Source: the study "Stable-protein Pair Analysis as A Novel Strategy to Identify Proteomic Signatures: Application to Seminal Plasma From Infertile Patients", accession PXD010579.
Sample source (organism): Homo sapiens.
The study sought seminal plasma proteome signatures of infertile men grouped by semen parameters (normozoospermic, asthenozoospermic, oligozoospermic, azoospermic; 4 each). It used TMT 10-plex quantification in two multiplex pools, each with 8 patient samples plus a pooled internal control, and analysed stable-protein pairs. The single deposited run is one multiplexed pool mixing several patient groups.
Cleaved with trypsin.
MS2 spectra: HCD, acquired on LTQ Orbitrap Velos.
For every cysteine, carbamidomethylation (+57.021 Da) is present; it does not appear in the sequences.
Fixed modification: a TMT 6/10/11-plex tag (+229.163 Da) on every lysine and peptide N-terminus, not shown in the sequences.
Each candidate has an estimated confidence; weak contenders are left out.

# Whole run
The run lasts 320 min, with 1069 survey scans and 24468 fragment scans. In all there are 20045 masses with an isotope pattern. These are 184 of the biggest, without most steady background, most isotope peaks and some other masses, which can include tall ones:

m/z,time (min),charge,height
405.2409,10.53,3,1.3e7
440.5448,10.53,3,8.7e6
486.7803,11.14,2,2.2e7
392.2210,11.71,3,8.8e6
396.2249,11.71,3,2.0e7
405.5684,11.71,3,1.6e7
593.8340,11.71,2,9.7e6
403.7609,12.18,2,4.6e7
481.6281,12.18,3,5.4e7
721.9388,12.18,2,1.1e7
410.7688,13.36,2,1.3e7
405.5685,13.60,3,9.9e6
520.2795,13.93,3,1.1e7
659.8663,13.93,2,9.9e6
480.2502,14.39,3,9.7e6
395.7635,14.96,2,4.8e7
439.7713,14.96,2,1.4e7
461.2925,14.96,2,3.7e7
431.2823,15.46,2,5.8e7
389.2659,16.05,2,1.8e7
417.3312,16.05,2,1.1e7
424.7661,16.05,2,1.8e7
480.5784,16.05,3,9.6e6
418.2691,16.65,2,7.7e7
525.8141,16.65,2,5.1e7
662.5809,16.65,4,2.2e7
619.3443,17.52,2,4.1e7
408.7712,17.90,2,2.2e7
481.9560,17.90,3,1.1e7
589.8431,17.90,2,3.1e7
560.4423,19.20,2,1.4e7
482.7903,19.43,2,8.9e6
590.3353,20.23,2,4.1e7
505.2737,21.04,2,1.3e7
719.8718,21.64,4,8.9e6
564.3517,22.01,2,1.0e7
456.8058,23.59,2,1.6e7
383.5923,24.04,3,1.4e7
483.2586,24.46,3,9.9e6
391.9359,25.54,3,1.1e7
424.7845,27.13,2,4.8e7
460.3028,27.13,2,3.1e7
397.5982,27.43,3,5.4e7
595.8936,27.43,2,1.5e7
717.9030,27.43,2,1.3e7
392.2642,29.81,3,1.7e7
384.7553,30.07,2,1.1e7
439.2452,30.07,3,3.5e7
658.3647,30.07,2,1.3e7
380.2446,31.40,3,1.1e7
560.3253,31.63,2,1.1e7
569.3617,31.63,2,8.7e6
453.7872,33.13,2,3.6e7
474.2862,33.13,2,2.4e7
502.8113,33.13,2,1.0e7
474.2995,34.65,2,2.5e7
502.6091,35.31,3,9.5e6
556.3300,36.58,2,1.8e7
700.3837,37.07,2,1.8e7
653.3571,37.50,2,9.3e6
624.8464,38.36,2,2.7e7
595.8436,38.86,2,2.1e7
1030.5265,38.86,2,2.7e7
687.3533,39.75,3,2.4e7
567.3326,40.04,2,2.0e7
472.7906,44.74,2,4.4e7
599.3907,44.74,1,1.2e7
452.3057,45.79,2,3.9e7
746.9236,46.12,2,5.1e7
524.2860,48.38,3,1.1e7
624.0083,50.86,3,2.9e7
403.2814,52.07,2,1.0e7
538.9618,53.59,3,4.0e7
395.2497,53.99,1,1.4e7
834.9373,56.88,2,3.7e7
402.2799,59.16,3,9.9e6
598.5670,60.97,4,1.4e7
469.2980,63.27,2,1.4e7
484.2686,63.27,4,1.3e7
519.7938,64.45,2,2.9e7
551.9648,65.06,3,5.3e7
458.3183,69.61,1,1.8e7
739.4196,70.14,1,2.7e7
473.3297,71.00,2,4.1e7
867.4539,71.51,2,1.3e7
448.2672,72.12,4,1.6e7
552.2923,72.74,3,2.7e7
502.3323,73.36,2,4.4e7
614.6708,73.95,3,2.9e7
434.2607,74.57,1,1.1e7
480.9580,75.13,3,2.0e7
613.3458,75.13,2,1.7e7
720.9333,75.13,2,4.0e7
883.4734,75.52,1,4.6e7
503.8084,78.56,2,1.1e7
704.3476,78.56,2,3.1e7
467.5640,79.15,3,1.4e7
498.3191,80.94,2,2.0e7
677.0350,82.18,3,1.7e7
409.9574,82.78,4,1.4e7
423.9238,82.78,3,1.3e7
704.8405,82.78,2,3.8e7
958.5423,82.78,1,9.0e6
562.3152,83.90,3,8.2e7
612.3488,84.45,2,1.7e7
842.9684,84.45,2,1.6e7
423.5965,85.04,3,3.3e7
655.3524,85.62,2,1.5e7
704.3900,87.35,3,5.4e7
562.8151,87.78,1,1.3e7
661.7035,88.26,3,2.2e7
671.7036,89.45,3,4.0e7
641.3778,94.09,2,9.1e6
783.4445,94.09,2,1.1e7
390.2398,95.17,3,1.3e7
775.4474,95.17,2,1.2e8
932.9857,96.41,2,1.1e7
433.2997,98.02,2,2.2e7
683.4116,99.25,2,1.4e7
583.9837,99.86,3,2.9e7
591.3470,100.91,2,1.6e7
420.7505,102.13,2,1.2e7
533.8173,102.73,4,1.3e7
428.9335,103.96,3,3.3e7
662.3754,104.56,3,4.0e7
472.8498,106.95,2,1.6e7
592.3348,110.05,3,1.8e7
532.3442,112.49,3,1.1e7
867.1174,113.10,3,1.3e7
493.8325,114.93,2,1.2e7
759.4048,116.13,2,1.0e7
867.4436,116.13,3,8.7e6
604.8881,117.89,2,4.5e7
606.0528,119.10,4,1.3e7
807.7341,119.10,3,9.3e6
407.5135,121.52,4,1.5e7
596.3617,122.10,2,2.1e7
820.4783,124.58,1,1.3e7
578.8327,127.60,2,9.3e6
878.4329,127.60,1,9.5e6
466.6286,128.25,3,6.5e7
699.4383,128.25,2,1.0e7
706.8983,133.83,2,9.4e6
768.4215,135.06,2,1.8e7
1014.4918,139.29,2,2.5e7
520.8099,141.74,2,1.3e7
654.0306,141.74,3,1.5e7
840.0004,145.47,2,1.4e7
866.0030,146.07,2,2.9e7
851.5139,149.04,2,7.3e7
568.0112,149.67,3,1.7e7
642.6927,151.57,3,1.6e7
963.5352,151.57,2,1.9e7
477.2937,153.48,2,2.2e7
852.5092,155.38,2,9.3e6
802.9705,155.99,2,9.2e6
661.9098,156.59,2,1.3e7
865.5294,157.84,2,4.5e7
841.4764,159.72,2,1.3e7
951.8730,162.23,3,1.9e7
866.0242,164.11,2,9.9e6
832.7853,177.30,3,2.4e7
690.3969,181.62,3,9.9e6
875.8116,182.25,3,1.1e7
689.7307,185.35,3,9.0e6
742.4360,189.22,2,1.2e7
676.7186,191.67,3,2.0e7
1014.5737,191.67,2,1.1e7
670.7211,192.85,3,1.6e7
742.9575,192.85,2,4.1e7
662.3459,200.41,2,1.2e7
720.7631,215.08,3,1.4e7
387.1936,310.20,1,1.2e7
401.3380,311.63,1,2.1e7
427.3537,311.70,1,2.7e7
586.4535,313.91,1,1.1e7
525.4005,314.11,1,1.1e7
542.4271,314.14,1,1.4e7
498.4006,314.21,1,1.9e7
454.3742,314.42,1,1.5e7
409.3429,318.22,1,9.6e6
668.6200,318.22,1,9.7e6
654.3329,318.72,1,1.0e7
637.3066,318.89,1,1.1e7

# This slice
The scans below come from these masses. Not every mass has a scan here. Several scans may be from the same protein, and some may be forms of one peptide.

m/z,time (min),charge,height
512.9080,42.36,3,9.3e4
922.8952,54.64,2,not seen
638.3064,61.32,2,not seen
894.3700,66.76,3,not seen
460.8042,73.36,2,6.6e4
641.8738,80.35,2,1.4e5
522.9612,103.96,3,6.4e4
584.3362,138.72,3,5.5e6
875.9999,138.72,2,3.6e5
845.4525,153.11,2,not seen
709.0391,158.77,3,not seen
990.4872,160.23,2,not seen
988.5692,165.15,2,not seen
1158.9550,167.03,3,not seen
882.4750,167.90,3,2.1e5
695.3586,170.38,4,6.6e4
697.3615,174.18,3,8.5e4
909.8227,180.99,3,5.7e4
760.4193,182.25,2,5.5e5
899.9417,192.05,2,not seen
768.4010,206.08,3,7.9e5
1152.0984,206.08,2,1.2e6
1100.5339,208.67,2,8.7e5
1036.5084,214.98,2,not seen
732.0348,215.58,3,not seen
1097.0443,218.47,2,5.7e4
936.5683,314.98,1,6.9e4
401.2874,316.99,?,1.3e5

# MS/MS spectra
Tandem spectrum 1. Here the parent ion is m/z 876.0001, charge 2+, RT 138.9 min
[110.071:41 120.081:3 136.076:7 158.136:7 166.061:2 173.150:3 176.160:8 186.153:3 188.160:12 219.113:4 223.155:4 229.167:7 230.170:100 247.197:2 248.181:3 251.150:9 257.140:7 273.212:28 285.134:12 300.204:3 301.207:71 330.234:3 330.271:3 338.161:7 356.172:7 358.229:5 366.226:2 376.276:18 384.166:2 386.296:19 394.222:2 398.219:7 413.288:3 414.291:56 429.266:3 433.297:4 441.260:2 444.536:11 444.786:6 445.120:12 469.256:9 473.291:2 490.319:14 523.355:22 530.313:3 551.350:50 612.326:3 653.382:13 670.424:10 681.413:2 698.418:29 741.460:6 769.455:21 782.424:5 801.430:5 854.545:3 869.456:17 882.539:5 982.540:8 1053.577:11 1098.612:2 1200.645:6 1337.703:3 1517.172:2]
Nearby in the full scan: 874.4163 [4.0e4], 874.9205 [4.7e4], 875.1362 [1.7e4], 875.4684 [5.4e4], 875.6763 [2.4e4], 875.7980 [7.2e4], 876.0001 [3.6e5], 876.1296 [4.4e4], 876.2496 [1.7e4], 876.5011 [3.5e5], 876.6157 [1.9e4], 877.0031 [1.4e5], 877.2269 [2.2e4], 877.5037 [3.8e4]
Sequences that fit:
  ALHFAISEYNK (confidence 0.99)
From: Cystatin-S (CST4, P01036) (or a close relative)
Annotation: 110.071 -> immonium H | 120.081 -> immonium F | 136.076 -> immonium Y | 219.113 -> FA internal | 223.155 -> LH-CO internal | 230.170 -> whole tag | 251.150 -> LH internal | 257.140 -> HF-CO internal | 273.212 -> a1 | 285.134 -> HF internal | 301.207 -> b1 | 356.172 -> HFA internal | 376.276 -> y1 | 386.296 -> a2 | 398.219 -> LHF internal | 414.291 -> b2 | 469.256 -> LHFA internal | 473.291 -> y2-NH3 | 490.319 -> y2 | 523.355 -> a3 | 551.350 -> b3 | 653.382 -> y3 | 670.424 -> a4 | 698.418 -> b4 | 741.460 -> a5 | 769.455 -> b5 | 782.424 -> y4 | 854.545 -> a6 | 869.456 -> y5 | 882.539 -> b6 | 982.540 -> y6 | 1053.577 -> y7 | 1098.612 -> b8 | 1200.645 -> y8 | 1337.703 -> y9

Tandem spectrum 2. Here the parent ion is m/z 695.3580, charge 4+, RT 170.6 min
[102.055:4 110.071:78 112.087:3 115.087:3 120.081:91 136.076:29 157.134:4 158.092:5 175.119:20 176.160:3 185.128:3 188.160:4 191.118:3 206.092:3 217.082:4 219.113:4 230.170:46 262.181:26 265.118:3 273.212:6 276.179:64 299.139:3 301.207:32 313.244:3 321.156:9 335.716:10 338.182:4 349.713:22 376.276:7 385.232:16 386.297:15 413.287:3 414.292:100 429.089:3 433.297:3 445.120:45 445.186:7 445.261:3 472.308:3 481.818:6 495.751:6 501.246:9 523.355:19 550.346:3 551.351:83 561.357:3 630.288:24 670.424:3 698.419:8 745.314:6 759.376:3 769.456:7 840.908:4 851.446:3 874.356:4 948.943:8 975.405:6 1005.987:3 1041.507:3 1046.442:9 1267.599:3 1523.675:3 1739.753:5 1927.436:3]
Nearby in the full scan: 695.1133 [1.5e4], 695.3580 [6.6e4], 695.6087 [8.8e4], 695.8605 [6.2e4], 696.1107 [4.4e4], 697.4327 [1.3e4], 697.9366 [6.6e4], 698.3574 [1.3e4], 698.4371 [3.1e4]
Against scan 1, this peptide measures about 1027.42 Da heavier. Shared peaks include that scan's b1, b2, b3, b4 and b5.
Sequences that fit:
  ALHFAISEYNKATEDEYYR (confidence 0.99)
From: Cystatin-S (CST4, P01036)
Annotation: 102.055 -> immonium E | 110.071 -> immonium H | 112.087 -> immonium R-NH3 | 120.081 -> immonium F | 136.076 -> immonium Y | 157.134 -> AI-CO internal | 158.092 -> y1-NH3 | 175.119 -> y1 | 185.128 -> AI internal | 191.118 -> FA-CO internal | 217.082 -> SE internal | 219.113 -> FA internal | 230.170 -> whole tag | 273.212 -> a1 | 276.179 -> b3 2+ | 301.207 -> b1 | 321.156 -> y2-NH3 | 338.182 -> y2 | 349.713 -> b4 2+ | 385.232 -> b5 2+ | 386.297 -> a2 | 414.292 -> b2 | 472.308 -> NK internal | 501.246 -> y3 | 523.355 -> a3 | 551.351 -> b3 | 630.288 -> y4 | 670.424 -> a4 | 698.419 -> b4 | 745.314 -> y5 | 759.376 -> y10 2+ | 769.456 -> b5 | 840.908 -> y11 2+ | 874.356 -> y6 | 948.943 -> y13 2+ | 975.405 -> y7 | 1046.442 -> y8

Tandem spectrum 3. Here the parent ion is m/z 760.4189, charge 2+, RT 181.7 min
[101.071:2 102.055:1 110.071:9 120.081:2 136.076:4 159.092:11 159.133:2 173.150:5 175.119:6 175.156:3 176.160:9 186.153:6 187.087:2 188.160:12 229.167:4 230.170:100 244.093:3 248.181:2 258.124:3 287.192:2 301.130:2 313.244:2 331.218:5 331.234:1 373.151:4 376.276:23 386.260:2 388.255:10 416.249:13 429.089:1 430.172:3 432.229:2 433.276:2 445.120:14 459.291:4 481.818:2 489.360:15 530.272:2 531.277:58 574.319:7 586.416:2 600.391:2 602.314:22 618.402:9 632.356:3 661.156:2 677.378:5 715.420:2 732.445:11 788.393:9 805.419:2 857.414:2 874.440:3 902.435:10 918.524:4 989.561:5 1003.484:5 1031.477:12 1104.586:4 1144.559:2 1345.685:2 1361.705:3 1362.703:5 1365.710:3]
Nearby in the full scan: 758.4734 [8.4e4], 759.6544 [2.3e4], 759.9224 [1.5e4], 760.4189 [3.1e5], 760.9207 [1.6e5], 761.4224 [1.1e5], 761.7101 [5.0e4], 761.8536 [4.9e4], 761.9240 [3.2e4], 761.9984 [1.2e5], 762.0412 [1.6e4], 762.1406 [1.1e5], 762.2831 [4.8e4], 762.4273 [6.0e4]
Sequences that fit:
  WDAWNELK (confidence 0.99)
From: Acyl-CoA-binding protein (DBI, P07108)
Annotation: 102.055 -> immonium E | 159.092 -> immonium W | 230.170 -> whole tag | 244.093 -> NE internal | 258.124 -> AW internal | 301.130 -> WN internal | 373.151 -> DAW internal | 376.276 -> y1 | 388.255 -> a1 | 416.249 -> b1 | 430.172 -> WNE internal | 489.360 -> y2 | 531.277 -> b2 | 574.319 -> a3 | 600.391 -> y3-H2O | 602.314 -> b3 | 618.402 -> y3 | 715.420 -> y4-NH3 | 732.445 -> y4 | 788.393 -> b4 | 874.440 -> a5 | 902.435 -> b5 | 918.524 -> y5 | 989.561 -> y6 | 1003.484 -> a6 | 1031.477 -> b6 | 1104.586 -> y7 | 1144.559 -> b7

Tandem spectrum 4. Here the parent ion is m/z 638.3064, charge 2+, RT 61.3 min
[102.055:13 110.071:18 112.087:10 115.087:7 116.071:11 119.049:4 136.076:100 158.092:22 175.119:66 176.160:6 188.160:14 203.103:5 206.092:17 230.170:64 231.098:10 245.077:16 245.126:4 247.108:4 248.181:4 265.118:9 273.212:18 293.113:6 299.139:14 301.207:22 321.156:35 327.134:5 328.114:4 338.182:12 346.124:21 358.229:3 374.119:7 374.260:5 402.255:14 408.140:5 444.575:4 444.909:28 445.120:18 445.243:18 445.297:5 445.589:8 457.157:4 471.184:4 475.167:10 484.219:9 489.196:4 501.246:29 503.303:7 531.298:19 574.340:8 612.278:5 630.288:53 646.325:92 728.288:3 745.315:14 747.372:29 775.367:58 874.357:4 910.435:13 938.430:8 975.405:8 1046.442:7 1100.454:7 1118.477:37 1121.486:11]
Against scan 2, this peptide measures about 1502.80 Da lighter. The peaks in common include that scan's b1, y1, y2, y3, y4, y5, y6 and y7.
Sequences that fit:
  ATEDEYYR (confidence 0.99)
From: Cystatin-S (CST4, P01036) (or a close relative)
Annotation: 102.055 -> immonium E | 112.087 -> immonium R-NH3 | 136.076 -> immonium Y | 158.092 -> y1-NH3 | 175.119 -> y1 | 203.103 -> TE-CO internal | 230.170 -> whole tag | 231.098 -> TE internal | 245.077 -> ED internal | 265.118 -> EY-CO internal | 273.212 -> a1 | 293.113 -> EY internal | 299.139 -> YY-CO internal | 301.207 -> b1 | 321.156 -> y2-NH3 | 327.134 -> YY internal | 328.114 -> TED-H2O internal | 338.182 -> y2 | 346.124 -> TED internal | 374.119 -> EDE internal | 374.260 -> a2 | 402.255 -> b2 | 408.140 -> DEY internal | 475.167 -> TEDE internal | 484.219 -> y3-NH3 | 501.246 -> y3 | 503.303 -> a3 | 531.298 -> b3 | 612.278 -> y4-H2O | 630.288 -> y4 | 646.325 -> b4 | 728.288 -> y5-NH3 | 745.315 -> y5 | 747.372 -> a5 | 775.367 -> b5 | 874.357 -> y6 | 910.435 -> a6 | 938.430 -> b6 | 975.405 -> y7

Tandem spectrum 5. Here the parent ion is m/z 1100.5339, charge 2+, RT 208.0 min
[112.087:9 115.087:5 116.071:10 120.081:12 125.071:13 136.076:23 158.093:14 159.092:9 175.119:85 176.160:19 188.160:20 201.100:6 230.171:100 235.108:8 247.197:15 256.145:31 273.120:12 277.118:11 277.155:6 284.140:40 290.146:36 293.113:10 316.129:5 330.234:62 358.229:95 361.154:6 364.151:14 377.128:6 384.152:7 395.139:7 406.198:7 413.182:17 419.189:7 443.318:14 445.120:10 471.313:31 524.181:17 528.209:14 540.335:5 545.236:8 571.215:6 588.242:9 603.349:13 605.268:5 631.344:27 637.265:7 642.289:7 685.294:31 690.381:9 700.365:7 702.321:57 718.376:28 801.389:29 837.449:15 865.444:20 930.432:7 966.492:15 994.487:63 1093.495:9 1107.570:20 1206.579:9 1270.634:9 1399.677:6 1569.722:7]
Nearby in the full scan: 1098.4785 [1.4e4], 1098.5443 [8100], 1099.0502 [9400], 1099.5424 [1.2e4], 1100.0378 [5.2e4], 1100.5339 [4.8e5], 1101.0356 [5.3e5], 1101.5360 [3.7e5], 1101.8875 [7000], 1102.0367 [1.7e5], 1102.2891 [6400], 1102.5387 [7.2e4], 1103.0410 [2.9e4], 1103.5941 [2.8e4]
Sequences that fit:
  QLCSFEIYEVPWEDR (confidence 0.99)
From: Cystatin-S (CST4, P01036)
Annotation: 112.087 -> immonium R-NH3 | 120.081 -> immonium F | 136.076 -> immonium Y | 158.093 -> y1-NH3 | 159.092 -> immonium W | 175.119 -> y1 | 230.171 -> whole tag | 235.108 -> SF internal | 256.145 -> PW-CO internal | 273.120 -> y2-NH3 | 277.118 -> FE internal | 277.155 -> IY internal | 284.140 -> PW internal | 290.146 -> y2 | 293.113 -> YE internal | 316.129 -> WE internal | 330.234 -> a1 | 358.229 -> b1 | 361.154 -> LCS internal | 364.151 -> SFE internal | 377.128 -> CSF-H2O internal | 395.139 -> CSF internal | 406.198 -> EIY internal | 413.182 -> PWE internal | 419.189 -> y3 | 443.318 -> a2 | 471.313 -> b2 | 524.181 -> CSFE internal | 528.209 -> PWED internal | 588.242 -> y4-NH3 | 603.349 -> a3 | 605.268 -> y4 | 631.344 -> b3 | 685.294 -> y5-NH3 | 690.381 -> a4 | 700.365 -> b4-H2O | 702.321 -> y5 | 718.376 -> b4 | 801.389 -> y6 | 837.449 -> a5 | 865.444 -> b5 | 930.432 -> y7 | 966.492 -> a6 | 994.487 -> b6 | 1093.495 -> y8 | 1107.570 -> b7 | 1206.579 -> y9 | 1270.634 -> b8 | 1399.677 -> b9 | 1569.722 -> y12

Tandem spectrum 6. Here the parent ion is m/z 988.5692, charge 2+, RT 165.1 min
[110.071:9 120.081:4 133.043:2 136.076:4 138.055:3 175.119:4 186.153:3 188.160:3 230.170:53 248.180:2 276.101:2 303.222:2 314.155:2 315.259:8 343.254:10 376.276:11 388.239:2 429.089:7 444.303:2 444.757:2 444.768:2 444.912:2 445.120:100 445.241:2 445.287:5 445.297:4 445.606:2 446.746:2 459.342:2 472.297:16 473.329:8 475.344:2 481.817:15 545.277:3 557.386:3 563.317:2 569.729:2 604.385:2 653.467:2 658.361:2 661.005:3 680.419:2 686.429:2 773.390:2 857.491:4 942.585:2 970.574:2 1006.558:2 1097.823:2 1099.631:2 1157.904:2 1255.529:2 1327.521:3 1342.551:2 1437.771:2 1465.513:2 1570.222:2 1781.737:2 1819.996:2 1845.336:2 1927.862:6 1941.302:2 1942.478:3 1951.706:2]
Sequences that fit:
  LEITGGGIESSVEVK (confidence 0.99)
From: Testis-expressed protein 101 (TEX101, Q9BY14)
Annotation: 230.170 -> whole tag | 315.259 -> a1 | 343.254 -> b1 | 376.276 -> y1 | 444.303 -> a2 | 472.297 -> b2 | 475.344 -> y2 | 557.386 -> a3 | 604.385 -> y3 | 686.429 -> b4 | 857.491 -> b7 | 942.585 -> a8 | 970.574 -> b8 | 1006.558 -> y7 | 1099.631 -> b9

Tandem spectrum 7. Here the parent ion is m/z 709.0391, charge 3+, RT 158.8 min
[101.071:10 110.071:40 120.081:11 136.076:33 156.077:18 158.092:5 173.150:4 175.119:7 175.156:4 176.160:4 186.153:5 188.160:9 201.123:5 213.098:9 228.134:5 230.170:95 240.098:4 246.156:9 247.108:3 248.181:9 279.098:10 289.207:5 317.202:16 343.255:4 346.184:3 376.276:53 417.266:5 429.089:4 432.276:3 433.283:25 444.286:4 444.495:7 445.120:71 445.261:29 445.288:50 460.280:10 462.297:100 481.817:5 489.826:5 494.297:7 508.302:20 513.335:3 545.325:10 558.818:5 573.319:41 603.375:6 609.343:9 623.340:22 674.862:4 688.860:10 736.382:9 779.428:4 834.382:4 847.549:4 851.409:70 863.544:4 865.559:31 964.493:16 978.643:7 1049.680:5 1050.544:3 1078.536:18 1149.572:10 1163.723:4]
Sequences that fit:
  TKPSDEEMLFIYGH (confidence 0.60)
From: Acyl-CoA-binding protein (DBI, P07108), if the peptide is right
Annotation: 110.071 -> immonium H | 120.081 -> immonium F | 136.076 -> immonium Y | 156.077 -> y1 | 213.098 -> y2 | 230.170 -> whole tag | 494.297 -> b5 2+ | 558.818 -> b6 2+ | 623.340 -> b7 2+ | 688.860 -> b8 2+

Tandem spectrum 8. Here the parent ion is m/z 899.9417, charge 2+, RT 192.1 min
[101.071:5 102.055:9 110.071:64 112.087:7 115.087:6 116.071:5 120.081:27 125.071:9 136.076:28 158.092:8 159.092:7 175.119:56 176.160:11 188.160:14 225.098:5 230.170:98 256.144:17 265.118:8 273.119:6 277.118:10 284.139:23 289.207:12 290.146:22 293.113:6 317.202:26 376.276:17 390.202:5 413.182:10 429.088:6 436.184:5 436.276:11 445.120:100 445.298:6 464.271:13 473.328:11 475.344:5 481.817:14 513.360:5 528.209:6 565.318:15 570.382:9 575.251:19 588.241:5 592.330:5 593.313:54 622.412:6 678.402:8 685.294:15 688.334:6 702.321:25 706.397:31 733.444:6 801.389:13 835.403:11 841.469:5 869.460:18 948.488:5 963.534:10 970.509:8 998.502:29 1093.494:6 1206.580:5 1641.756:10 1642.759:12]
Compared with scan 5, the neutral mass is about 401.18 Da lighter. Shared peaks include that scan's y1, y2, y5, y6, y8 and y9. Shifted by that mass: scan 5's b5 to 464.271 (b2 here), b6 to 593.313 (b3 here), b7 to 706.397 (b4 here), b8 to 869.460 (b5 here), b9 to 998.502 (b6 here).
Sequences that fit:
  SFEIYEVPWEDR (confidence 0.90)
From: Cystatin-S (CST4, P01036)
Annotation: 102.055 -> immonium E | 112.087 -> immonium R-NH3 | 120.081 -> immonium F | 136.076 -> immonium Y | 158.092 -> y1-NH3 | 159.092 -> immonium W | 175.119 -> y1 | 230.170 -> whole tag | 256.144 -> PW-CO internal | 265.118 -> YE-CO internal | 273.119 -> y2-NH3 | 277.118 -> FE internal | 284.139 -> PW internal | 289.207 -> a1 | 290.146 -> y2 | 293.113 -> YE internal | 317.202 -> b1 | 390.202 -> FEI internal | 413.182 -> PWE internal | 436.276 -> a2 | 464.271 -> b2 | 528.209 -> PWED internal | 565.318 -> a3 | 588.241 -> y4-NH3 | 593.313 -> b3 | 678.402 -> a4 | 685.294 -> y5-NH3 | 702.321 -> y5 | 706.397 -> b4 | 801.389 -> y6 | 841.469 -> a5 | 869.460 -> b5 | 970.509 -> a6 | 998.502 -> b6 | 1093.494 -> y8 | 1206.580 -> y9

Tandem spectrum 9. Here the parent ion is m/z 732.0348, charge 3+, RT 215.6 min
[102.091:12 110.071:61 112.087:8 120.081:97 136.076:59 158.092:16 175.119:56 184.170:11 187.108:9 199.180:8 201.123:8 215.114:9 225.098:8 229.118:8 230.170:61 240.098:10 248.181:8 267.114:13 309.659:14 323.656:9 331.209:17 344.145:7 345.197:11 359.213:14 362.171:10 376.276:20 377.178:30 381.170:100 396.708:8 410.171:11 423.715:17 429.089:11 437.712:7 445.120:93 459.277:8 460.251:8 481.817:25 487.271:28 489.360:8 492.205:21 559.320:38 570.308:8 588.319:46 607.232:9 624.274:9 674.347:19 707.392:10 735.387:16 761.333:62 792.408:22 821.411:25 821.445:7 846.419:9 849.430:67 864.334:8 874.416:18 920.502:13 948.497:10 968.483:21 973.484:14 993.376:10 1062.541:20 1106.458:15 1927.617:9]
Sequences that fit:
  EQTFGGVNYFFDVEVGR selected as M+1 (confidence 0.99)
From: Cystatin-S (CST4, P01036)
Annotation: 112.087 -> immonium R-NH3 | 120.081 -> immonium F | 136.076 -> immonium Y | 158.092 -> y1-NH3 | 175.119 -> y1 | 201.123 -> VE-CO internal | 215.114 -> y2-NH3 | 229.118 -> VE internal | 230.170 -> whole tag | 331.209 -> y3 | 344.145 -> DVE internal | 359.213 -> b1 | 362.171 -> FDV internal | 410.171 -> FFD internal | 459.277 -> a2 | 460.251 -> y4 | 487.271 -> b2 | 559.320 -> y5 | 570.308 -> b3-H2O | 588.319 -> b3 | 674.347 -> y6 | 707.392 -> a4 | 735.387 -> b4 | 792.408 -> b5 | 821.411 -> y7 | 849.430 -> b6 | 920.502 -> a7 | 948.497 -> b7 | 968.483 -> y8 | 1062.541 -> b8

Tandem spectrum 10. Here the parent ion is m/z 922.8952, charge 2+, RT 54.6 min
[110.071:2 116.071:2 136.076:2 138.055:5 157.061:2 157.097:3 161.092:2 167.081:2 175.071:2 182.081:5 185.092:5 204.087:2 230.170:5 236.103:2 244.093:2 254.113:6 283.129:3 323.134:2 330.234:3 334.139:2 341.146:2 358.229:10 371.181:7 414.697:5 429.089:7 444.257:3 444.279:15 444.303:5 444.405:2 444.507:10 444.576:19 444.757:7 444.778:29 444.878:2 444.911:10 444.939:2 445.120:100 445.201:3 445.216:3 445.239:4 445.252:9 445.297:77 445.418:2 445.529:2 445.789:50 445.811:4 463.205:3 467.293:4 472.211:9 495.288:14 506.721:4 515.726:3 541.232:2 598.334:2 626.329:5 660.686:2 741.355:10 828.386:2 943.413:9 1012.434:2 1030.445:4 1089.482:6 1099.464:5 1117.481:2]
Sequences that fit:
  QHMDSDSSPSSSSTY (confidence 0.99)
From: Ribonuclease pancreatic (RNASE1, P07998)
Annotation: 110.071 -> immonium H | 136.076 -> immonium Y | 182.081 -> y1 | 230.170 -> whole tag | 283.129 -> y2 | 330.234 -> a1 | 358.229 -> b1 | 467.293 -> a2 | 495.288 -> b2 | 506.721 -> b7-H2O 2+ | 515.726 -> b7 2+ | 598.334 -> a3 | 626.329 -> b3 | 741.355 -> b4 | 828.386 -> b5 | 943.413 -> b6 | 1012.434 -> b7-H2O | 1030.445 -> b7 | 1089.482 -> a8 | 1099.464 -> b8-H2O | 1117.481 -> b8

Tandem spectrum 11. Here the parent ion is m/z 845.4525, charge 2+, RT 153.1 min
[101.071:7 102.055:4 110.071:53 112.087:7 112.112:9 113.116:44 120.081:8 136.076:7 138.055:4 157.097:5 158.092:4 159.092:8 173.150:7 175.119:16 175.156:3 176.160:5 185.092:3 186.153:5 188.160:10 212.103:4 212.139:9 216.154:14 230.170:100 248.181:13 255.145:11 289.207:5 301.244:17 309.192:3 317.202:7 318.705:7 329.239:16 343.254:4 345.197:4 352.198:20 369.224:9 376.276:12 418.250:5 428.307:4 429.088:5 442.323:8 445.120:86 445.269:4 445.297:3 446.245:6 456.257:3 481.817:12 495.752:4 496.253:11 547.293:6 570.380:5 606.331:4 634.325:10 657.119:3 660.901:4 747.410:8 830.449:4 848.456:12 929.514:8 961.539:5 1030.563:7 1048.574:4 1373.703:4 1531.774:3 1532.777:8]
Sequences that fit:
  SETSITLSWSPPR (confidence 0.99)
From: Receptor-type tyrosine-protein phosphatase S (PTPRS, Q13332)
Annotation: 102.055 -> immonium E | 112.087 -> immonium R-NH3 | 158.092 -> y1-NH3 | 159.092 -> immonium W | 175.119 -> y1 | 230.170 -> whole tag | 255.145 -> y2-NH3 | 289.207 -> a1 | 317.202 -> b1 | 352.198 -> y3-NH3 | 369.224 -> y3 | 418.250 -> a2 | 446.245 -> b2 | 456.257 -> y4 | 547.293 -> b3 | 606.331 -> a4 | 634.325 -> b4 | 747.410 -> b5 | 830.449 -> b6-H2O | 848.456 -> b6 | 961.539 -> b7 | 1030.563 -> b8-H2O | 1048.574 -> b8 | 1373.703 -> y12

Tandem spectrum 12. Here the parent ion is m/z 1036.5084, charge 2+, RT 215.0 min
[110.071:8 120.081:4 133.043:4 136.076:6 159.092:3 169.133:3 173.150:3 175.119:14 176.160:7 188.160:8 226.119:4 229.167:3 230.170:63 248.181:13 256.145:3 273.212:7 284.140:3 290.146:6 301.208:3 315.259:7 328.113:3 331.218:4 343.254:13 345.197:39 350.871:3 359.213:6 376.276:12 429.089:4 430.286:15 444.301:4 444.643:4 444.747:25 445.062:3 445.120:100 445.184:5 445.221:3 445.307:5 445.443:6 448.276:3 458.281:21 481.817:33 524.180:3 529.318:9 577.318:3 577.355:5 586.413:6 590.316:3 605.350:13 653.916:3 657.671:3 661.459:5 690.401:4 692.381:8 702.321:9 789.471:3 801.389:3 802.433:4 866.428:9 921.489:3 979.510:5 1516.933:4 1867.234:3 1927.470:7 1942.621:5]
Compared with scan 5, this peptide measures about 128.05 Da lighter. Recurring here: scan 5's y1, y2, y5 and y6. Shifted by that mass: that scan's b2 to 343.254 (b1 here), b4 to 590.316 (b3 here), b6 to 866.428 (b5 here), b7 to 979.510 (b6 here).
Sequences that fit:
  LCSFEIYEVPWEDR (confidence 0.80)
From: Cystatin-S (CST4, P01036), if the peptide is right
Annotation: 120.081 -> immonium F | 133.043 -> immonium C(cam) | 136.076 -> immonium Y | 159.092 -> immonium W | 175.119 -> y1 | 230.170 -> whole tag | 290.146 -> y2 | 315.259 -> a1 | 343.254 -> b1 | 590.316 -> b3 | 702.321 -> y5 | 801.389 -> y6 | 866.428 -> b5 | 979.510 -> b6

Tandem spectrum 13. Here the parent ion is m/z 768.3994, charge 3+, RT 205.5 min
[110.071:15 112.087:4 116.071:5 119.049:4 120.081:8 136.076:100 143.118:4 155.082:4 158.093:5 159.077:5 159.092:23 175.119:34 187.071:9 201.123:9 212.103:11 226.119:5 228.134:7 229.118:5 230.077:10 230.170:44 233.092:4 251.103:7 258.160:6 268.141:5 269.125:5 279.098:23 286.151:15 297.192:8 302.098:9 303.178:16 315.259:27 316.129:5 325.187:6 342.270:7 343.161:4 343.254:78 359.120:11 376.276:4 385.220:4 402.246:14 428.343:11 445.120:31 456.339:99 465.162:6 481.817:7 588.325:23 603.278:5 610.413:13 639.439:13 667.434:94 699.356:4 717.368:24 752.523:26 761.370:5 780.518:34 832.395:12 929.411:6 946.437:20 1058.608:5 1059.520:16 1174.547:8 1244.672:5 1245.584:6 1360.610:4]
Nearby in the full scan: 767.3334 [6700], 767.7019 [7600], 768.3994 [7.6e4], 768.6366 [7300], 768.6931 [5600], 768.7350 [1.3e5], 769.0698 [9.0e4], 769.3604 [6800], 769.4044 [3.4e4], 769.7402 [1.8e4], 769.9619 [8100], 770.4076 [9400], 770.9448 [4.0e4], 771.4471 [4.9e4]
Sequences that fit:
  IIPGGIYDADLNDEWVQR (confidence 0.99)
From: Cystatin-S (CST4, P01036)
Annotation: 112.087 -> immonium R-NH3 | 136.076 -> immonium Y | 155.082 -> PG internal | 158.093 -> y1-NH3 | 159.077 -> DA-CO internal | 159.092 -> immonium W | 175.119 -> y1 | 187.071 -> DA internal | 201.123 -> DL-CO internal | 212.103 -> PGG internal | 228.134 -> LN internal | 229.118 -> DL internal | 230.077 -> ND internal | 230.170 -> whole tag | 251.103 -> YD-CO internal | 279.098 -> YD internal | 286.151 -> y2-NH3 | 302.098 -> DAD internal | 303.178 -> y2 | 315.259 -> a1 | 316.129 -> EW internal | 325.187 -> IPGG internal | 343.161 -> DLN internal | 343.254 -> b1 | 359.120 -> NDE internal | 385.220 -> y3-NH3 | 402.246 -> y3 | 428.343 -> a2 | 456.339 -> b2 | 465.162 -> YDAD internal | 588.325 -> y4 | 603.278 -> PGGIYD internal | 610.413 -> b4 | 639.439 -> a5 | 667.434 -> b5 | 699.356 -> y5-H2O | 717.368 -> y5 | 752.523 -> a6 | 780.518 -> b6 | 832.395 -> y6 | 929.411 -> y7-NH3 | 946.437 -> y7 | 1058.608 -> b8 | 1059.520 -> y8 | 1174.547 -> y9 | 1244.672 -> b10 | 1245.584 -> y10 | 1360.610 -> y11

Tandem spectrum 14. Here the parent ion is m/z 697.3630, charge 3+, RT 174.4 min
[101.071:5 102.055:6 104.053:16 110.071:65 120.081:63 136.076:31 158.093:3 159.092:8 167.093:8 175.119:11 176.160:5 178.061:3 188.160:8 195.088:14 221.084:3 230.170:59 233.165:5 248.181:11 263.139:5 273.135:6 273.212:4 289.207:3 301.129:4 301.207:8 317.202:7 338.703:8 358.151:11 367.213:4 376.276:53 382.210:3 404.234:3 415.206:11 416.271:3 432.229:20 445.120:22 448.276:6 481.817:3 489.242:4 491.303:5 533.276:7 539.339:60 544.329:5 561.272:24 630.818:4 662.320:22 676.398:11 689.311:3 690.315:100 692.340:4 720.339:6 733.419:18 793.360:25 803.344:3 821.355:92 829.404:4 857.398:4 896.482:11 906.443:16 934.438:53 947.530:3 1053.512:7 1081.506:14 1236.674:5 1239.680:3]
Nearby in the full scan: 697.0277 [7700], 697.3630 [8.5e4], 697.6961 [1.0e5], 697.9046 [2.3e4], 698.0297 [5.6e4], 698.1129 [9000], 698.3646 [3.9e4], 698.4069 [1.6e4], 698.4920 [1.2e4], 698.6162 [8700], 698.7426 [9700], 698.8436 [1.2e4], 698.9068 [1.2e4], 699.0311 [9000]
Sequences that fit:
  SDEEMLFIYGHYK (confidence 0.99)
From: Acyl-CoA-binding protein (DBI, P07108)
Annotation: 102.055 -> immonium E | 104.053 -> immonium M | 110.071 -> immonium H | 120.081 -> immonium F | 136.076 -> immonium Y | 167.093 -> GH-CO internal | 195.088 -> GH internal | 230.170 -> whole tag | 273.135 -> HY-CO internal | 289.207 -> a1 | 301.129 -> HY internal | 317.202 -> b1 | 338.703 -> y3 2+ | 358.151 -> YGH internal | 367.213 -> y4 2+ | 376.276 -> y1 | 404.234 -> a2 | 432.229 -> b2 | 533.276 -> a3 | 539.339 -> y2 | 561.272 -> b3 | 662.320 -> a4 | 676.398 -> y3 | 690.315 -> b4 | 733.419 -> y4 | 793.360 -> a5 | 803.344 -> b5-H2O | 821.355 -> b5 | 896.482 -> y5 | 906.443 -> a6 | 934.438 -> b6 | 1053.512 -> a7 | 1081.506 -> b7

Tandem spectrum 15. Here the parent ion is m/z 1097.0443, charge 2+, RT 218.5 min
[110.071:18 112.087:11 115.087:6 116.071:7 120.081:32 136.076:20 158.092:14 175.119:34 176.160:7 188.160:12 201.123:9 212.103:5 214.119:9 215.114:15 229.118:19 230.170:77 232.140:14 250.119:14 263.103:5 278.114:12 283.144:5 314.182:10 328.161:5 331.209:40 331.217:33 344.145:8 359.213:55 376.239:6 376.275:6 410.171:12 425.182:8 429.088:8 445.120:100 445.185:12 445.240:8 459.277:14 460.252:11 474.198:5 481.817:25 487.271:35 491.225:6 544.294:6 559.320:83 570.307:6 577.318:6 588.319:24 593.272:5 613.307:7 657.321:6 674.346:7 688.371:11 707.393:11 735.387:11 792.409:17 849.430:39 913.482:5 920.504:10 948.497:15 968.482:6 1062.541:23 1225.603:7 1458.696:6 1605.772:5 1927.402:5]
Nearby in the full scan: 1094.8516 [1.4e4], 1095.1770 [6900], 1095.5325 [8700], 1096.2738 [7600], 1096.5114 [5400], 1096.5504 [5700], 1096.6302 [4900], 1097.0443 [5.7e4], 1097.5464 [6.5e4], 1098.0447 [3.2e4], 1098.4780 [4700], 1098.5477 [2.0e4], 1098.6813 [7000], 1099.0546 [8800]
Sequences that fit:
  EQTFGGVNYFFDVEVGR (confidence 0.99)
From: Cystatin-S (CST4, P01036)
Annotation: 112.087 -> immonium R-NH3 | 120.081 -> immonium F | 136.076 -> immonium Y | 158.092 -> y1-NH3 | 175.119 -> y1 | 201.123 -> VE-CO internal | 214.119 -> VN internal | 215.114 -> y2-NH3 | 229.118 -> VE internal | 230.170 -> whole tag | 232.140 -> y2 | 250.119 -> NY-CO internal | 263.103 -> FD internal | 278.114 -> NY internal | 314.182 -> y3-NH3 | 328.161 -> GGVN internal | 331.209 -> y3 | 331.217 -> a1 | 344.145 -> DVE internal | 359.213 -> b1 | 410.171 -> FFD internal | 425.182 -> NYF internal | 459.277 -> a2 | 460.252 -> y4 | 487.271 -> b2 | 559.320 -> y5 | 570.307 -> b3-H2O | 588.319 -> b3 | 657.321 -> y6-NH3 | 674.346 -> y6 | 707.393 -> a4 | 735.387 -> b4 | 792.409 -> b5 | 849.430 -> b6 | 920.504 -> a7 | 948.497 -> b7 | 968.482 -> y8 | 1062.541 -> b8 | 1225.603 -> b9 | 1458.696 -> y13 | 1605.772 -> y14

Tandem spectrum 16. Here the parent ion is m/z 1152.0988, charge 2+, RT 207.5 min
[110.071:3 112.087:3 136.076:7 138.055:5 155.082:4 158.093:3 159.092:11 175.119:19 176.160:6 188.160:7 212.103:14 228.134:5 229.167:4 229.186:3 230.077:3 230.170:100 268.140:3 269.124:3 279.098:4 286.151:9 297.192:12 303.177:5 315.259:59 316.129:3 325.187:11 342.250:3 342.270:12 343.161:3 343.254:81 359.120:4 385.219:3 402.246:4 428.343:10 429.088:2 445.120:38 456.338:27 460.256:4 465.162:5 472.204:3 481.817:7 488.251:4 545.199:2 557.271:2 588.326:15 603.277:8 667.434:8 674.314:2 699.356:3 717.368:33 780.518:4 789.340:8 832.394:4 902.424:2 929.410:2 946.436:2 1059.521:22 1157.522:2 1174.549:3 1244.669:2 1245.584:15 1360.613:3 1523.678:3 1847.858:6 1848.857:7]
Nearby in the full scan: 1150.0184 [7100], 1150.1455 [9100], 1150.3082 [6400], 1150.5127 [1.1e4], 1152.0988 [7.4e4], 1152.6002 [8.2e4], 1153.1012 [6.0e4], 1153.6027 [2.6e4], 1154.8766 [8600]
Same neutral mass as scan 13, in a different charge state, but 2 min later. Recurring here: scan 13's y4, y5, y6, y7, y8, y9, y10 and y11.
Sequences that fit:
  IIPGGIYDADLNDEWVQR (confidence 0.99)
From: Cystatin-S (CST4, P01036)
Annotation: 112.087 -> immonium R-NH3 | 136.076 -> immonium Y | 155.082 -> PG internal | 158.093 -> y1-NH3 | 159.092 -> immonium W | 175.119 -> y1 | 212.103 -> PGG internal | 228.134 -> LN internal | 230.077 -> ND internal | 230.170 -> whole tag | 279.098 -> YD internal | 286.151 -> y2-NH3 | 303.177 -> y2 | 315.259 -> a1 | 316.129 -> EW internal | 325.187 -> IPGG internal | 343.161 -> DLN internal | 343.254 -> b1 | 359.120 -> NDE internal | 385.219 -> y3-NH3 | 402.246 -> y3 | 428.343 -> a2 | 456.338 -> b2 | 465.162 -> YDAD internal | 472.204 -> LNDE internal | 488.251 -> PGGIY internal | 545.199 -> NDEW internal | 588.326 -> y4 | 603.277 -> PGGIYD internal | 667.434 -> b5 | 699.356 -> y5-H2O | 717.368 -> y5 | 780.518 -> b6 | 832.394 -> y6 | 929.410 -> y7-NH3 | 946.436 -> y7 | 1059.521 -> y8 | 1157.522 -> y9-NH3 | 1174.549 -> y9 | 1244.669 -> b10 | 1245.584 -> y10 | 1360.613 -> y11 | 1523.678 -> y12 | 1847.858 -> y16 | 1848.857 -> y16 isotope

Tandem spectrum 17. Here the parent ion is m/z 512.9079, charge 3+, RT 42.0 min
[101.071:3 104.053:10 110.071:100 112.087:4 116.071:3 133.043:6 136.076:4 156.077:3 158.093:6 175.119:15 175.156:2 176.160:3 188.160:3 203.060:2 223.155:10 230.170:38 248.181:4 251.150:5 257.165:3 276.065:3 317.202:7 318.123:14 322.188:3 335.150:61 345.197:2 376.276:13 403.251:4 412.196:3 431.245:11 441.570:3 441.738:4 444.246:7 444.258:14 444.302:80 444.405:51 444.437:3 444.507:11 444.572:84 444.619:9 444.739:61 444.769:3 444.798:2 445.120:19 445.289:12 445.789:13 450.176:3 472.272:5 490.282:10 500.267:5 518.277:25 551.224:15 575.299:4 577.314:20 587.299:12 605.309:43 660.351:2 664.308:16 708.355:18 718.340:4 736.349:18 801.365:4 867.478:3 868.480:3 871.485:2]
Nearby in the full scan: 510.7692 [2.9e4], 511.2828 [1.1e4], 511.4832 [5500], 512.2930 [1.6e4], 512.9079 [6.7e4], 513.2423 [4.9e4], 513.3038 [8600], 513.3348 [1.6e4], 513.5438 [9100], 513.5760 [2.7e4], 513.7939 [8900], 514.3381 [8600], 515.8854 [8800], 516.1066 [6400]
Sequences that fit:
  SNSSMHITDCR (confidence 0.99)
From: Ribonuclease pancreatic (RNASE1, P07998)
Annotation: 104.053 -> immonium M | 110.071 -> immonium H | 112.087 -> immonium R-NH3 | 133.043 -> immonium C(cam) | 158.093 -> y1-NH3 | 175.119 -> y1 | 223.155 -> HI-CO internal | 230.170 -> whole tag | 251.150 -> HI internal | 276.065 -> DC internal | 317.202 -> b1 | 318.123 -> y2-NH3 | 335.150 -> y2 | 403.251 -> a2 | 431.245 -> b2 | 450.176 -> y3 | 490.282 -> a3 | 500.267 -> b3-H2O | 518.277 -> b3 | 551.224 -> y4 | 577.314 -> a4 | 587.299 -> b4-H2O | 605.309 -> b4 | 664.308 -> y5 | 708.355 -> a5 | 718.340 -> b5-H2O | 736.349 -> b5 | 801.365 -> y6

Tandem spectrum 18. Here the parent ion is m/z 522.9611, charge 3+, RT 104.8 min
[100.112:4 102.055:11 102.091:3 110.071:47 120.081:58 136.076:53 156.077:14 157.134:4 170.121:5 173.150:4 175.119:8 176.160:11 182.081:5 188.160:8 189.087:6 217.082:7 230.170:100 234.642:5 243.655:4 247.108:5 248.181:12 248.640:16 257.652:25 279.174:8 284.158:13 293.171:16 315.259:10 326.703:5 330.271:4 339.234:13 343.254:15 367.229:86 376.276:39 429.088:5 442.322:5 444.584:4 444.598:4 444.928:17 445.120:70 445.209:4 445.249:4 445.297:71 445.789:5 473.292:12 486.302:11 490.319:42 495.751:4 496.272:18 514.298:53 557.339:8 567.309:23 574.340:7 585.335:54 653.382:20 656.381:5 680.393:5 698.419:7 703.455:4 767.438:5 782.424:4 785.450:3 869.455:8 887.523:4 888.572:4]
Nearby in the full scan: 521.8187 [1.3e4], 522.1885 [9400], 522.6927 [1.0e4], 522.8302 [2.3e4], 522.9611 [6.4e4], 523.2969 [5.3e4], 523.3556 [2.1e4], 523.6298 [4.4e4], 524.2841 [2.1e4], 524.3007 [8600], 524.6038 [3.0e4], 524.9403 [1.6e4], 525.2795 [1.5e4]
Compared with scan 1, this peptide measures about 184.12 Da lighter. The peaks in common include that scan's y1, y2, y3, y4 and y5. Shifted by that mass: scan 1's b3 to 367.229 (b1 here), b4 to 514.298 (b2 here), b5 to 585.335 (b3 here), b6 to 698.419 (b4 here).
Sequences that fit:
  HFAISEYNK (confidence 0.99)
From: Cystatin-S (CST4, P01036) (or a close relative)
Annotation: 102.055 -> immonium E | 110.071 -> immonium H | 120.081 -> immonium F | 136.076 -> immonium Y | 189.087 -> SE-CO internal | 217.082 -> SE internal | 230.170 -> whole tag | 257.652 -> b2 2+ | 293.171 -> b3 2+ | 339.234 -> a1 | 367.229 -> b1 | 376.276 -> y1 | 473.292 -> y2-NH3 | 486.302 -> a2 | 490.319 -> y2 | 514.298 -> b2 | 557.339 -> a3 | 585.335 -> b3 | 653.382 -> y3 | 698.419 -> b4 | 767.438 -> b5-H2O | 782.424 -> y4 | 785.450 -> b5 | 869.455 -> y5

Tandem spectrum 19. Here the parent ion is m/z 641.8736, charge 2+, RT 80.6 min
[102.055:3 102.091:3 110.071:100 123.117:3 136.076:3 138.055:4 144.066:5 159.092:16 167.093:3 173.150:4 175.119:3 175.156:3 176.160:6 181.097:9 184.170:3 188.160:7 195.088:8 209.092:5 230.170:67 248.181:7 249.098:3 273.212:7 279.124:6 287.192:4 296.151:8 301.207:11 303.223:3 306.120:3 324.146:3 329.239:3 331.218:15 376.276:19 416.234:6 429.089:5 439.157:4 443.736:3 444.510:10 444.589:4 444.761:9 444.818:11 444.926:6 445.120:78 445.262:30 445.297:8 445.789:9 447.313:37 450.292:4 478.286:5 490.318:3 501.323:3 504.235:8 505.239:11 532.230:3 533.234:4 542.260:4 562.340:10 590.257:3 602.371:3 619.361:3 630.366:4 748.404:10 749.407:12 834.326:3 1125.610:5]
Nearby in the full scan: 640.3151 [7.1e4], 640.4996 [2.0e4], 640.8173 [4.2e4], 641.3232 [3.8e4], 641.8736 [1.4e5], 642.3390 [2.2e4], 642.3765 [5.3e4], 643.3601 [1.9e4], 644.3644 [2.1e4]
Compared with scan 18, the neutral mass is about 284.13 Da lighter. Shared peaks include scan 18's y1 and y2. Shifted by that mass: scan 18's b3 to 301.207 (b1 here), b5 to 501.323 (b3 here).
Sequences that fit:
  AISEYNK (confidence 0.65)
From: Cystatin-S (CST4, P01036) (or a close relative), if the peptide is right
Annotation: 102.055 -> immonium E | 136.076 -> immonium Y | 230.170 -> whole tag | 273.212 -> a1 | 301.207 -> b1 | 376.276 -> y1 | 490.318 -> y2 | 501.323 -> b3 | 602.371 -> a4 | 630.366 -> b4

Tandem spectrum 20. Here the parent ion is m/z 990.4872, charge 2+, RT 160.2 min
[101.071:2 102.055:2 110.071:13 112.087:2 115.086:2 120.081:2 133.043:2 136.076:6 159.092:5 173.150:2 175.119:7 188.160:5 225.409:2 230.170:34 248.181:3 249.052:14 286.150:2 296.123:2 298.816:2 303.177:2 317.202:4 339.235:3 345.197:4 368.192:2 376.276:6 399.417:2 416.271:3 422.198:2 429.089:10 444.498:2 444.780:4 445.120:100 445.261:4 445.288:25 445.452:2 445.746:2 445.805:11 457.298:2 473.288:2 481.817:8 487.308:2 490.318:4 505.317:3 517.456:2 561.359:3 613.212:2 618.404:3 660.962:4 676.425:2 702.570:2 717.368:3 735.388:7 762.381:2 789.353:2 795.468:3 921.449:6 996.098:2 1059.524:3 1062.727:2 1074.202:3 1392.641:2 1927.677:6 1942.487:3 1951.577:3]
Compared with scan 13, the neutral mass is about 323.22 Da lighter. Shared peaks include scan 13's y1, y2, y5 and y8. Shifted by that mass: scan 13's b6 to 457.298 (b3 here), b8 to 735.388 (b5 here), b10 to 921.449 (b7 here).
Sequences that fit:
  GGIYDADLNDEWVQR (confidence 0.90)
From: Cystatin-S (CST4, P01036)
Annotation: 101.071 -> immonium Q | 102.055 -> immonium E | 112.087 -> immonium R-NH3 | 136.076 -> immonium Y | 159.092 -> immonium W | 175.119 -> y1 | 230.170 -> whole tag | 286.150 -> y2-NH3 | 303.177 -> y2 | 457.298 -> b3 | 717.368 -> y5 | 735.388 -> b5 | 921.449 -> b7 | 1059.524 -> y8 | 1392.641 -> b11

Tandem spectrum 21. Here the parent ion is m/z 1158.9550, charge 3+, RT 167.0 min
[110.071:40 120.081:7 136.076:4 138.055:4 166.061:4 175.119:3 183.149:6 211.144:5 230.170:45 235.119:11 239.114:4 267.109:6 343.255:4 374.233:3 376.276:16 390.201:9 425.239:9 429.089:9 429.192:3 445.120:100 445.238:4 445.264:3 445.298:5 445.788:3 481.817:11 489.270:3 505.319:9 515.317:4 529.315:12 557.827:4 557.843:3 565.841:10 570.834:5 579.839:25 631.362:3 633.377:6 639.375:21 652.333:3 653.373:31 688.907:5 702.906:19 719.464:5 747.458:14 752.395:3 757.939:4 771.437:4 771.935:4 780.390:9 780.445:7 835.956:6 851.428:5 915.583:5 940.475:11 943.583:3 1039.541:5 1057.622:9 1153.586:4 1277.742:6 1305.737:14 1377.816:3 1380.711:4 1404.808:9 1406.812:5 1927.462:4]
Sequences that fit:
  CKPVNTFVHEPLVDVQNVCFQEK (confidence 0.99)
From: Ribonuclease pancreatic (RNASE1, P07998)
Annotation: 110.071 -> immonium H | 120.081 -> immonium F | 183.149 -> PL-CO internal | 211.144 -> PL internal | 230.170 -> whole tag | 239.114 -> HE-CO internal | 267.109 -> HE internal | 374.233 -> b2 2+ | 376.276 -> y1 | 390.201 -> b1 | 425.239 -> PLVD internal | 505.319 -> y2 | 529.315 -> b5 2+ | 570.834 -> b6-H2O 2+ | 579.839 -> b6 2+ | 633.377 -> y3 | 653.373 -> b7 2+ | 702.906 -> b8 2+ | 719.464 -> a2 | 747.458 -> b2 | 771.437 -> b9 2+ | 771.935 -> b9 2+ isotope | 780.445 -> y4 | 835.956 -> b10 2+ | 915.583 -> a4 | 940.475 -> y5 | 943.583 -> b4 | 1039.541 -> y6 | 1057.622 -> b5 | 1153.586 -> y7 | 1277.742 -> a7 | 1305.737 -> b7 | 1380.711 -> y9 | 1404.808 -> b8

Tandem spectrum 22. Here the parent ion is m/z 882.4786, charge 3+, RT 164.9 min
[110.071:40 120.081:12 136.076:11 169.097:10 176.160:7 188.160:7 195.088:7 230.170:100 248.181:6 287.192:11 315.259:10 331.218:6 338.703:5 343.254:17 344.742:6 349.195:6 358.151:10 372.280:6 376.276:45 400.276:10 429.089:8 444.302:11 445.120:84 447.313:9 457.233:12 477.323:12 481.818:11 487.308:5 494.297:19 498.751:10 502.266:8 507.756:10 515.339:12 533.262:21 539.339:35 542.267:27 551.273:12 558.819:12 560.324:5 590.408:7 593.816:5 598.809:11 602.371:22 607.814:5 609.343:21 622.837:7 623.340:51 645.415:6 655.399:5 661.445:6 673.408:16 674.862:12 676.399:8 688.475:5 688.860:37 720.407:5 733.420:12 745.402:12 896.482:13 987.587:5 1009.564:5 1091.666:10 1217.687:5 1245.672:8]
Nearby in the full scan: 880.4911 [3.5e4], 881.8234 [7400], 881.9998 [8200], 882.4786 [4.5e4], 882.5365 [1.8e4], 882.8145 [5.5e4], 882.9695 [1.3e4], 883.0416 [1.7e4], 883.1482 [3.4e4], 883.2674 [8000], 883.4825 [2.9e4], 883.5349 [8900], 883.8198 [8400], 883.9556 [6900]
Against scan 14, the neutral mass is about 555.35 Da heavier. Shared peaks include scan 14's y1, y2, y3, y3 2+, y4 and y5. Shifted by that mass: scan 14's b2 to 987.587 (b5 here), b4 to 1245.672 (b7 here).
Sequences that fit:
  TKPSDEEMLFIYGHYK (confidence 0.99)
From: Acyl-CoA-binding protein (DBI, P07108)
Annotation: 110.071 -> immonium H | 120.081 -> immonium F | 136.076 -> immonium Y | 230.170 -> whole tag | 331.218 -> b1 | 338.703 -> y3 2+ | 344.742 -> b2 2+ | 358.151 -> YGH internal | 376.276 -> y1 | 494.297 -> b5 2+ | 539.339 -> y2 | 558.819 -> b6 2+ | 623.340 -> b7 2+ | 676.399 -> y3 | 688.475 -> b2 | 688.860 -> b8 2+ | 733.420 -> y4 | 745.402 -> b9 2+ | 896.482 -> y5 | 987.587 -> b5 | 1009.564 -> y6 | 1245.672 -> b7

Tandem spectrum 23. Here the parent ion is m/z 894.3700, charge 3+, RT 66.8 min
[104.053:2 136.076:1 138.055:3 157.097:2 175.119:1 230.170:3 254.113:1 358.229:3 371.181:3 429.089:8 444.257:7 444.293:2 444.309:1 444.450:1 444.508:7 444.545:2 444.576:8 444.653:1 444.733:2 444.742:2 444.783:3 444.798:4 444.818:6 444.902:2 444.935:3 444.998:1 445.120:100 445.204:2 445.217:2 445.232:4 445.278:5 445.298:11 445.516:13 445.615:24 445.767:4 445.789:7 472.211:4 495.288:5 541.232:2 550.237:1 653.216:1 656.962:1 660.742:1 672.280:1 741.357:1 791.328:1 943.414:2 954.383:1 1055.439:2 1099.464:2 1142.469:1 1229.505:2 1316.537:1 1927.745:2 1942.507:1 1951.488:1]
Sequences that fit:
  QHMDSDSSPSSSSTYCNQM[Oxidation]MR (confidence 0.45)
  QHMDSDSSPSSSSTYCNQMM[Oxidation]R (confidence 0.45)
The peaks do not settle the modification site.
From: Ribonuclease pancreatic (RNASE1, P07998)
Annotation under the best match: 104.053 -> immonium M | 136.076 -> immonium Y | 175.119 -> y1 | 230.170 -> whole tag | 358.229 -> b1 | 371.181 -> b4 2+ | 472.211 -> b6 2+ | 495.288 -> b2 | 550.237 -> b8-H2O 2+ | 741.357 -> b4 | 791.328 -> y6-CH4SO | 943.414 -> b6 | 1055.439 -> y8-CH4SO | 1099.464 -> b8-H2O | 1142.469 -> y9-CH4SO | 1229.505 -> y10-CH4SO | 1316.537 -> y11-CH4SO

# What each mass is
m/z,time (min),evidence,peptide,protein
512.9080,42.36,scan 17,SNSSMHITDCR,RNASE1
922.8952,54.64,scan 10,QHMDSDSSPSSSSTY,RNASE1
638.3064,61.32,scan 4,ATEDEYYR,CST4 (or a close relative)
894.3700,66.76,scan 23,QHMDSDSSPSSSSTYCNQM[Oxidation]MR (site uncertain),RNASE1
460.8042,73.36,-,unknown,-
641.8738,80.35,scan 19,AISEYNK (uncertain),"CST4 (or a close relative), if the peptide is right"
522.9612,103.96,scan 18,HFAISEYNK,CST4 (or a close relative)
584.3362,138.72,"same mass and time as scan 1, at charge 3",ALHFAISEYNK,CST4 (or a close relative)
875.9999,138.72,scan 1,ALHFAISEYNK,CST4 (or a close relative)
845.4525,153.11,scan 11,SETSITLSWSPPR,PTPRS
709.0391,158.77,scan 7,TKPSDEEMLFIYGH (uncertain),"DBI, if the peptide is right"
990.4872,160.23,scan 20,GGIYDADLNDEWVQR,CST4
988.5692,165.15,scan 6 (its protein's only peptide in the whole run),LEITGGGIESSVEVK,TEX101 (rests on one peptide)
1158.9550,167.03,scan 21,CKPVNTFVHEPLVDVQNVCFQEK,RNASE1
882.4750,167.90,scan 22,TKPSDEEMLFIYGHYK,DBI
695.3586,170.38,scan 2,ALHFAISEYNKATEDEYYR,CST4
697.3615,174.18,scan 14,SDEEMLFIYGHYK,DBI
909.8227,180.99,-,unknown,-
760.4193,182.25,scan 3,WDAWNELK,DBI
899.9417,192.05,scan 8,SFEIYEVPWEDR,CST4
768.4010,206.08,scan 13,IIPGGIYDADLNDEWVQR,CST4
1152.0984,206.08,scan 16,IIPGGIYDADLNDEWVQR,CST4
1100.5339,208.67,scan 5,QLCSFEIYEVPWEDR,CST4
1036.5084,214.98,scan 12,LCSFEIYEVPWEDR (uncertain),"CST4, if the peptide is right"
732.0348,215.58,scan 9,EQTFGGVNYFFDVEVGR selected as M+1,CST4
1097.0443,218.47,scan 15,EQTFGGVNYFFDVEVGR,CST4
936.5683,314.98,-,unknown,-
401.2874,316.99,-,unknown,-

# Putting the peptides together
- Scans 1, 2, 4, 5, 8, 9, 13, 15, 16, 18 and 20: 9 peptides of Cystatin-S (CST4, P01036). These scans cover residues 29-65, 75-91 and 116-130 of its 141 residues. 3 of the peptides could also come from a close relative. Scans 12 and 19 may belong here too.
- Scans 3, 14 and 22: 3 peptides of Acyl-CoA-binding protein (DBI, P07108). These scans cover residues 18-33 and 56-63 of its 87 residues. Scan 7 may belong here too.
- Scans 10, 17, 21 and 23: 4 peptides of Ribonuclease pancreatic (RNASE1, P07998). These scans cover residues 39-59, 68-90 and 103-113 of its 156 residues.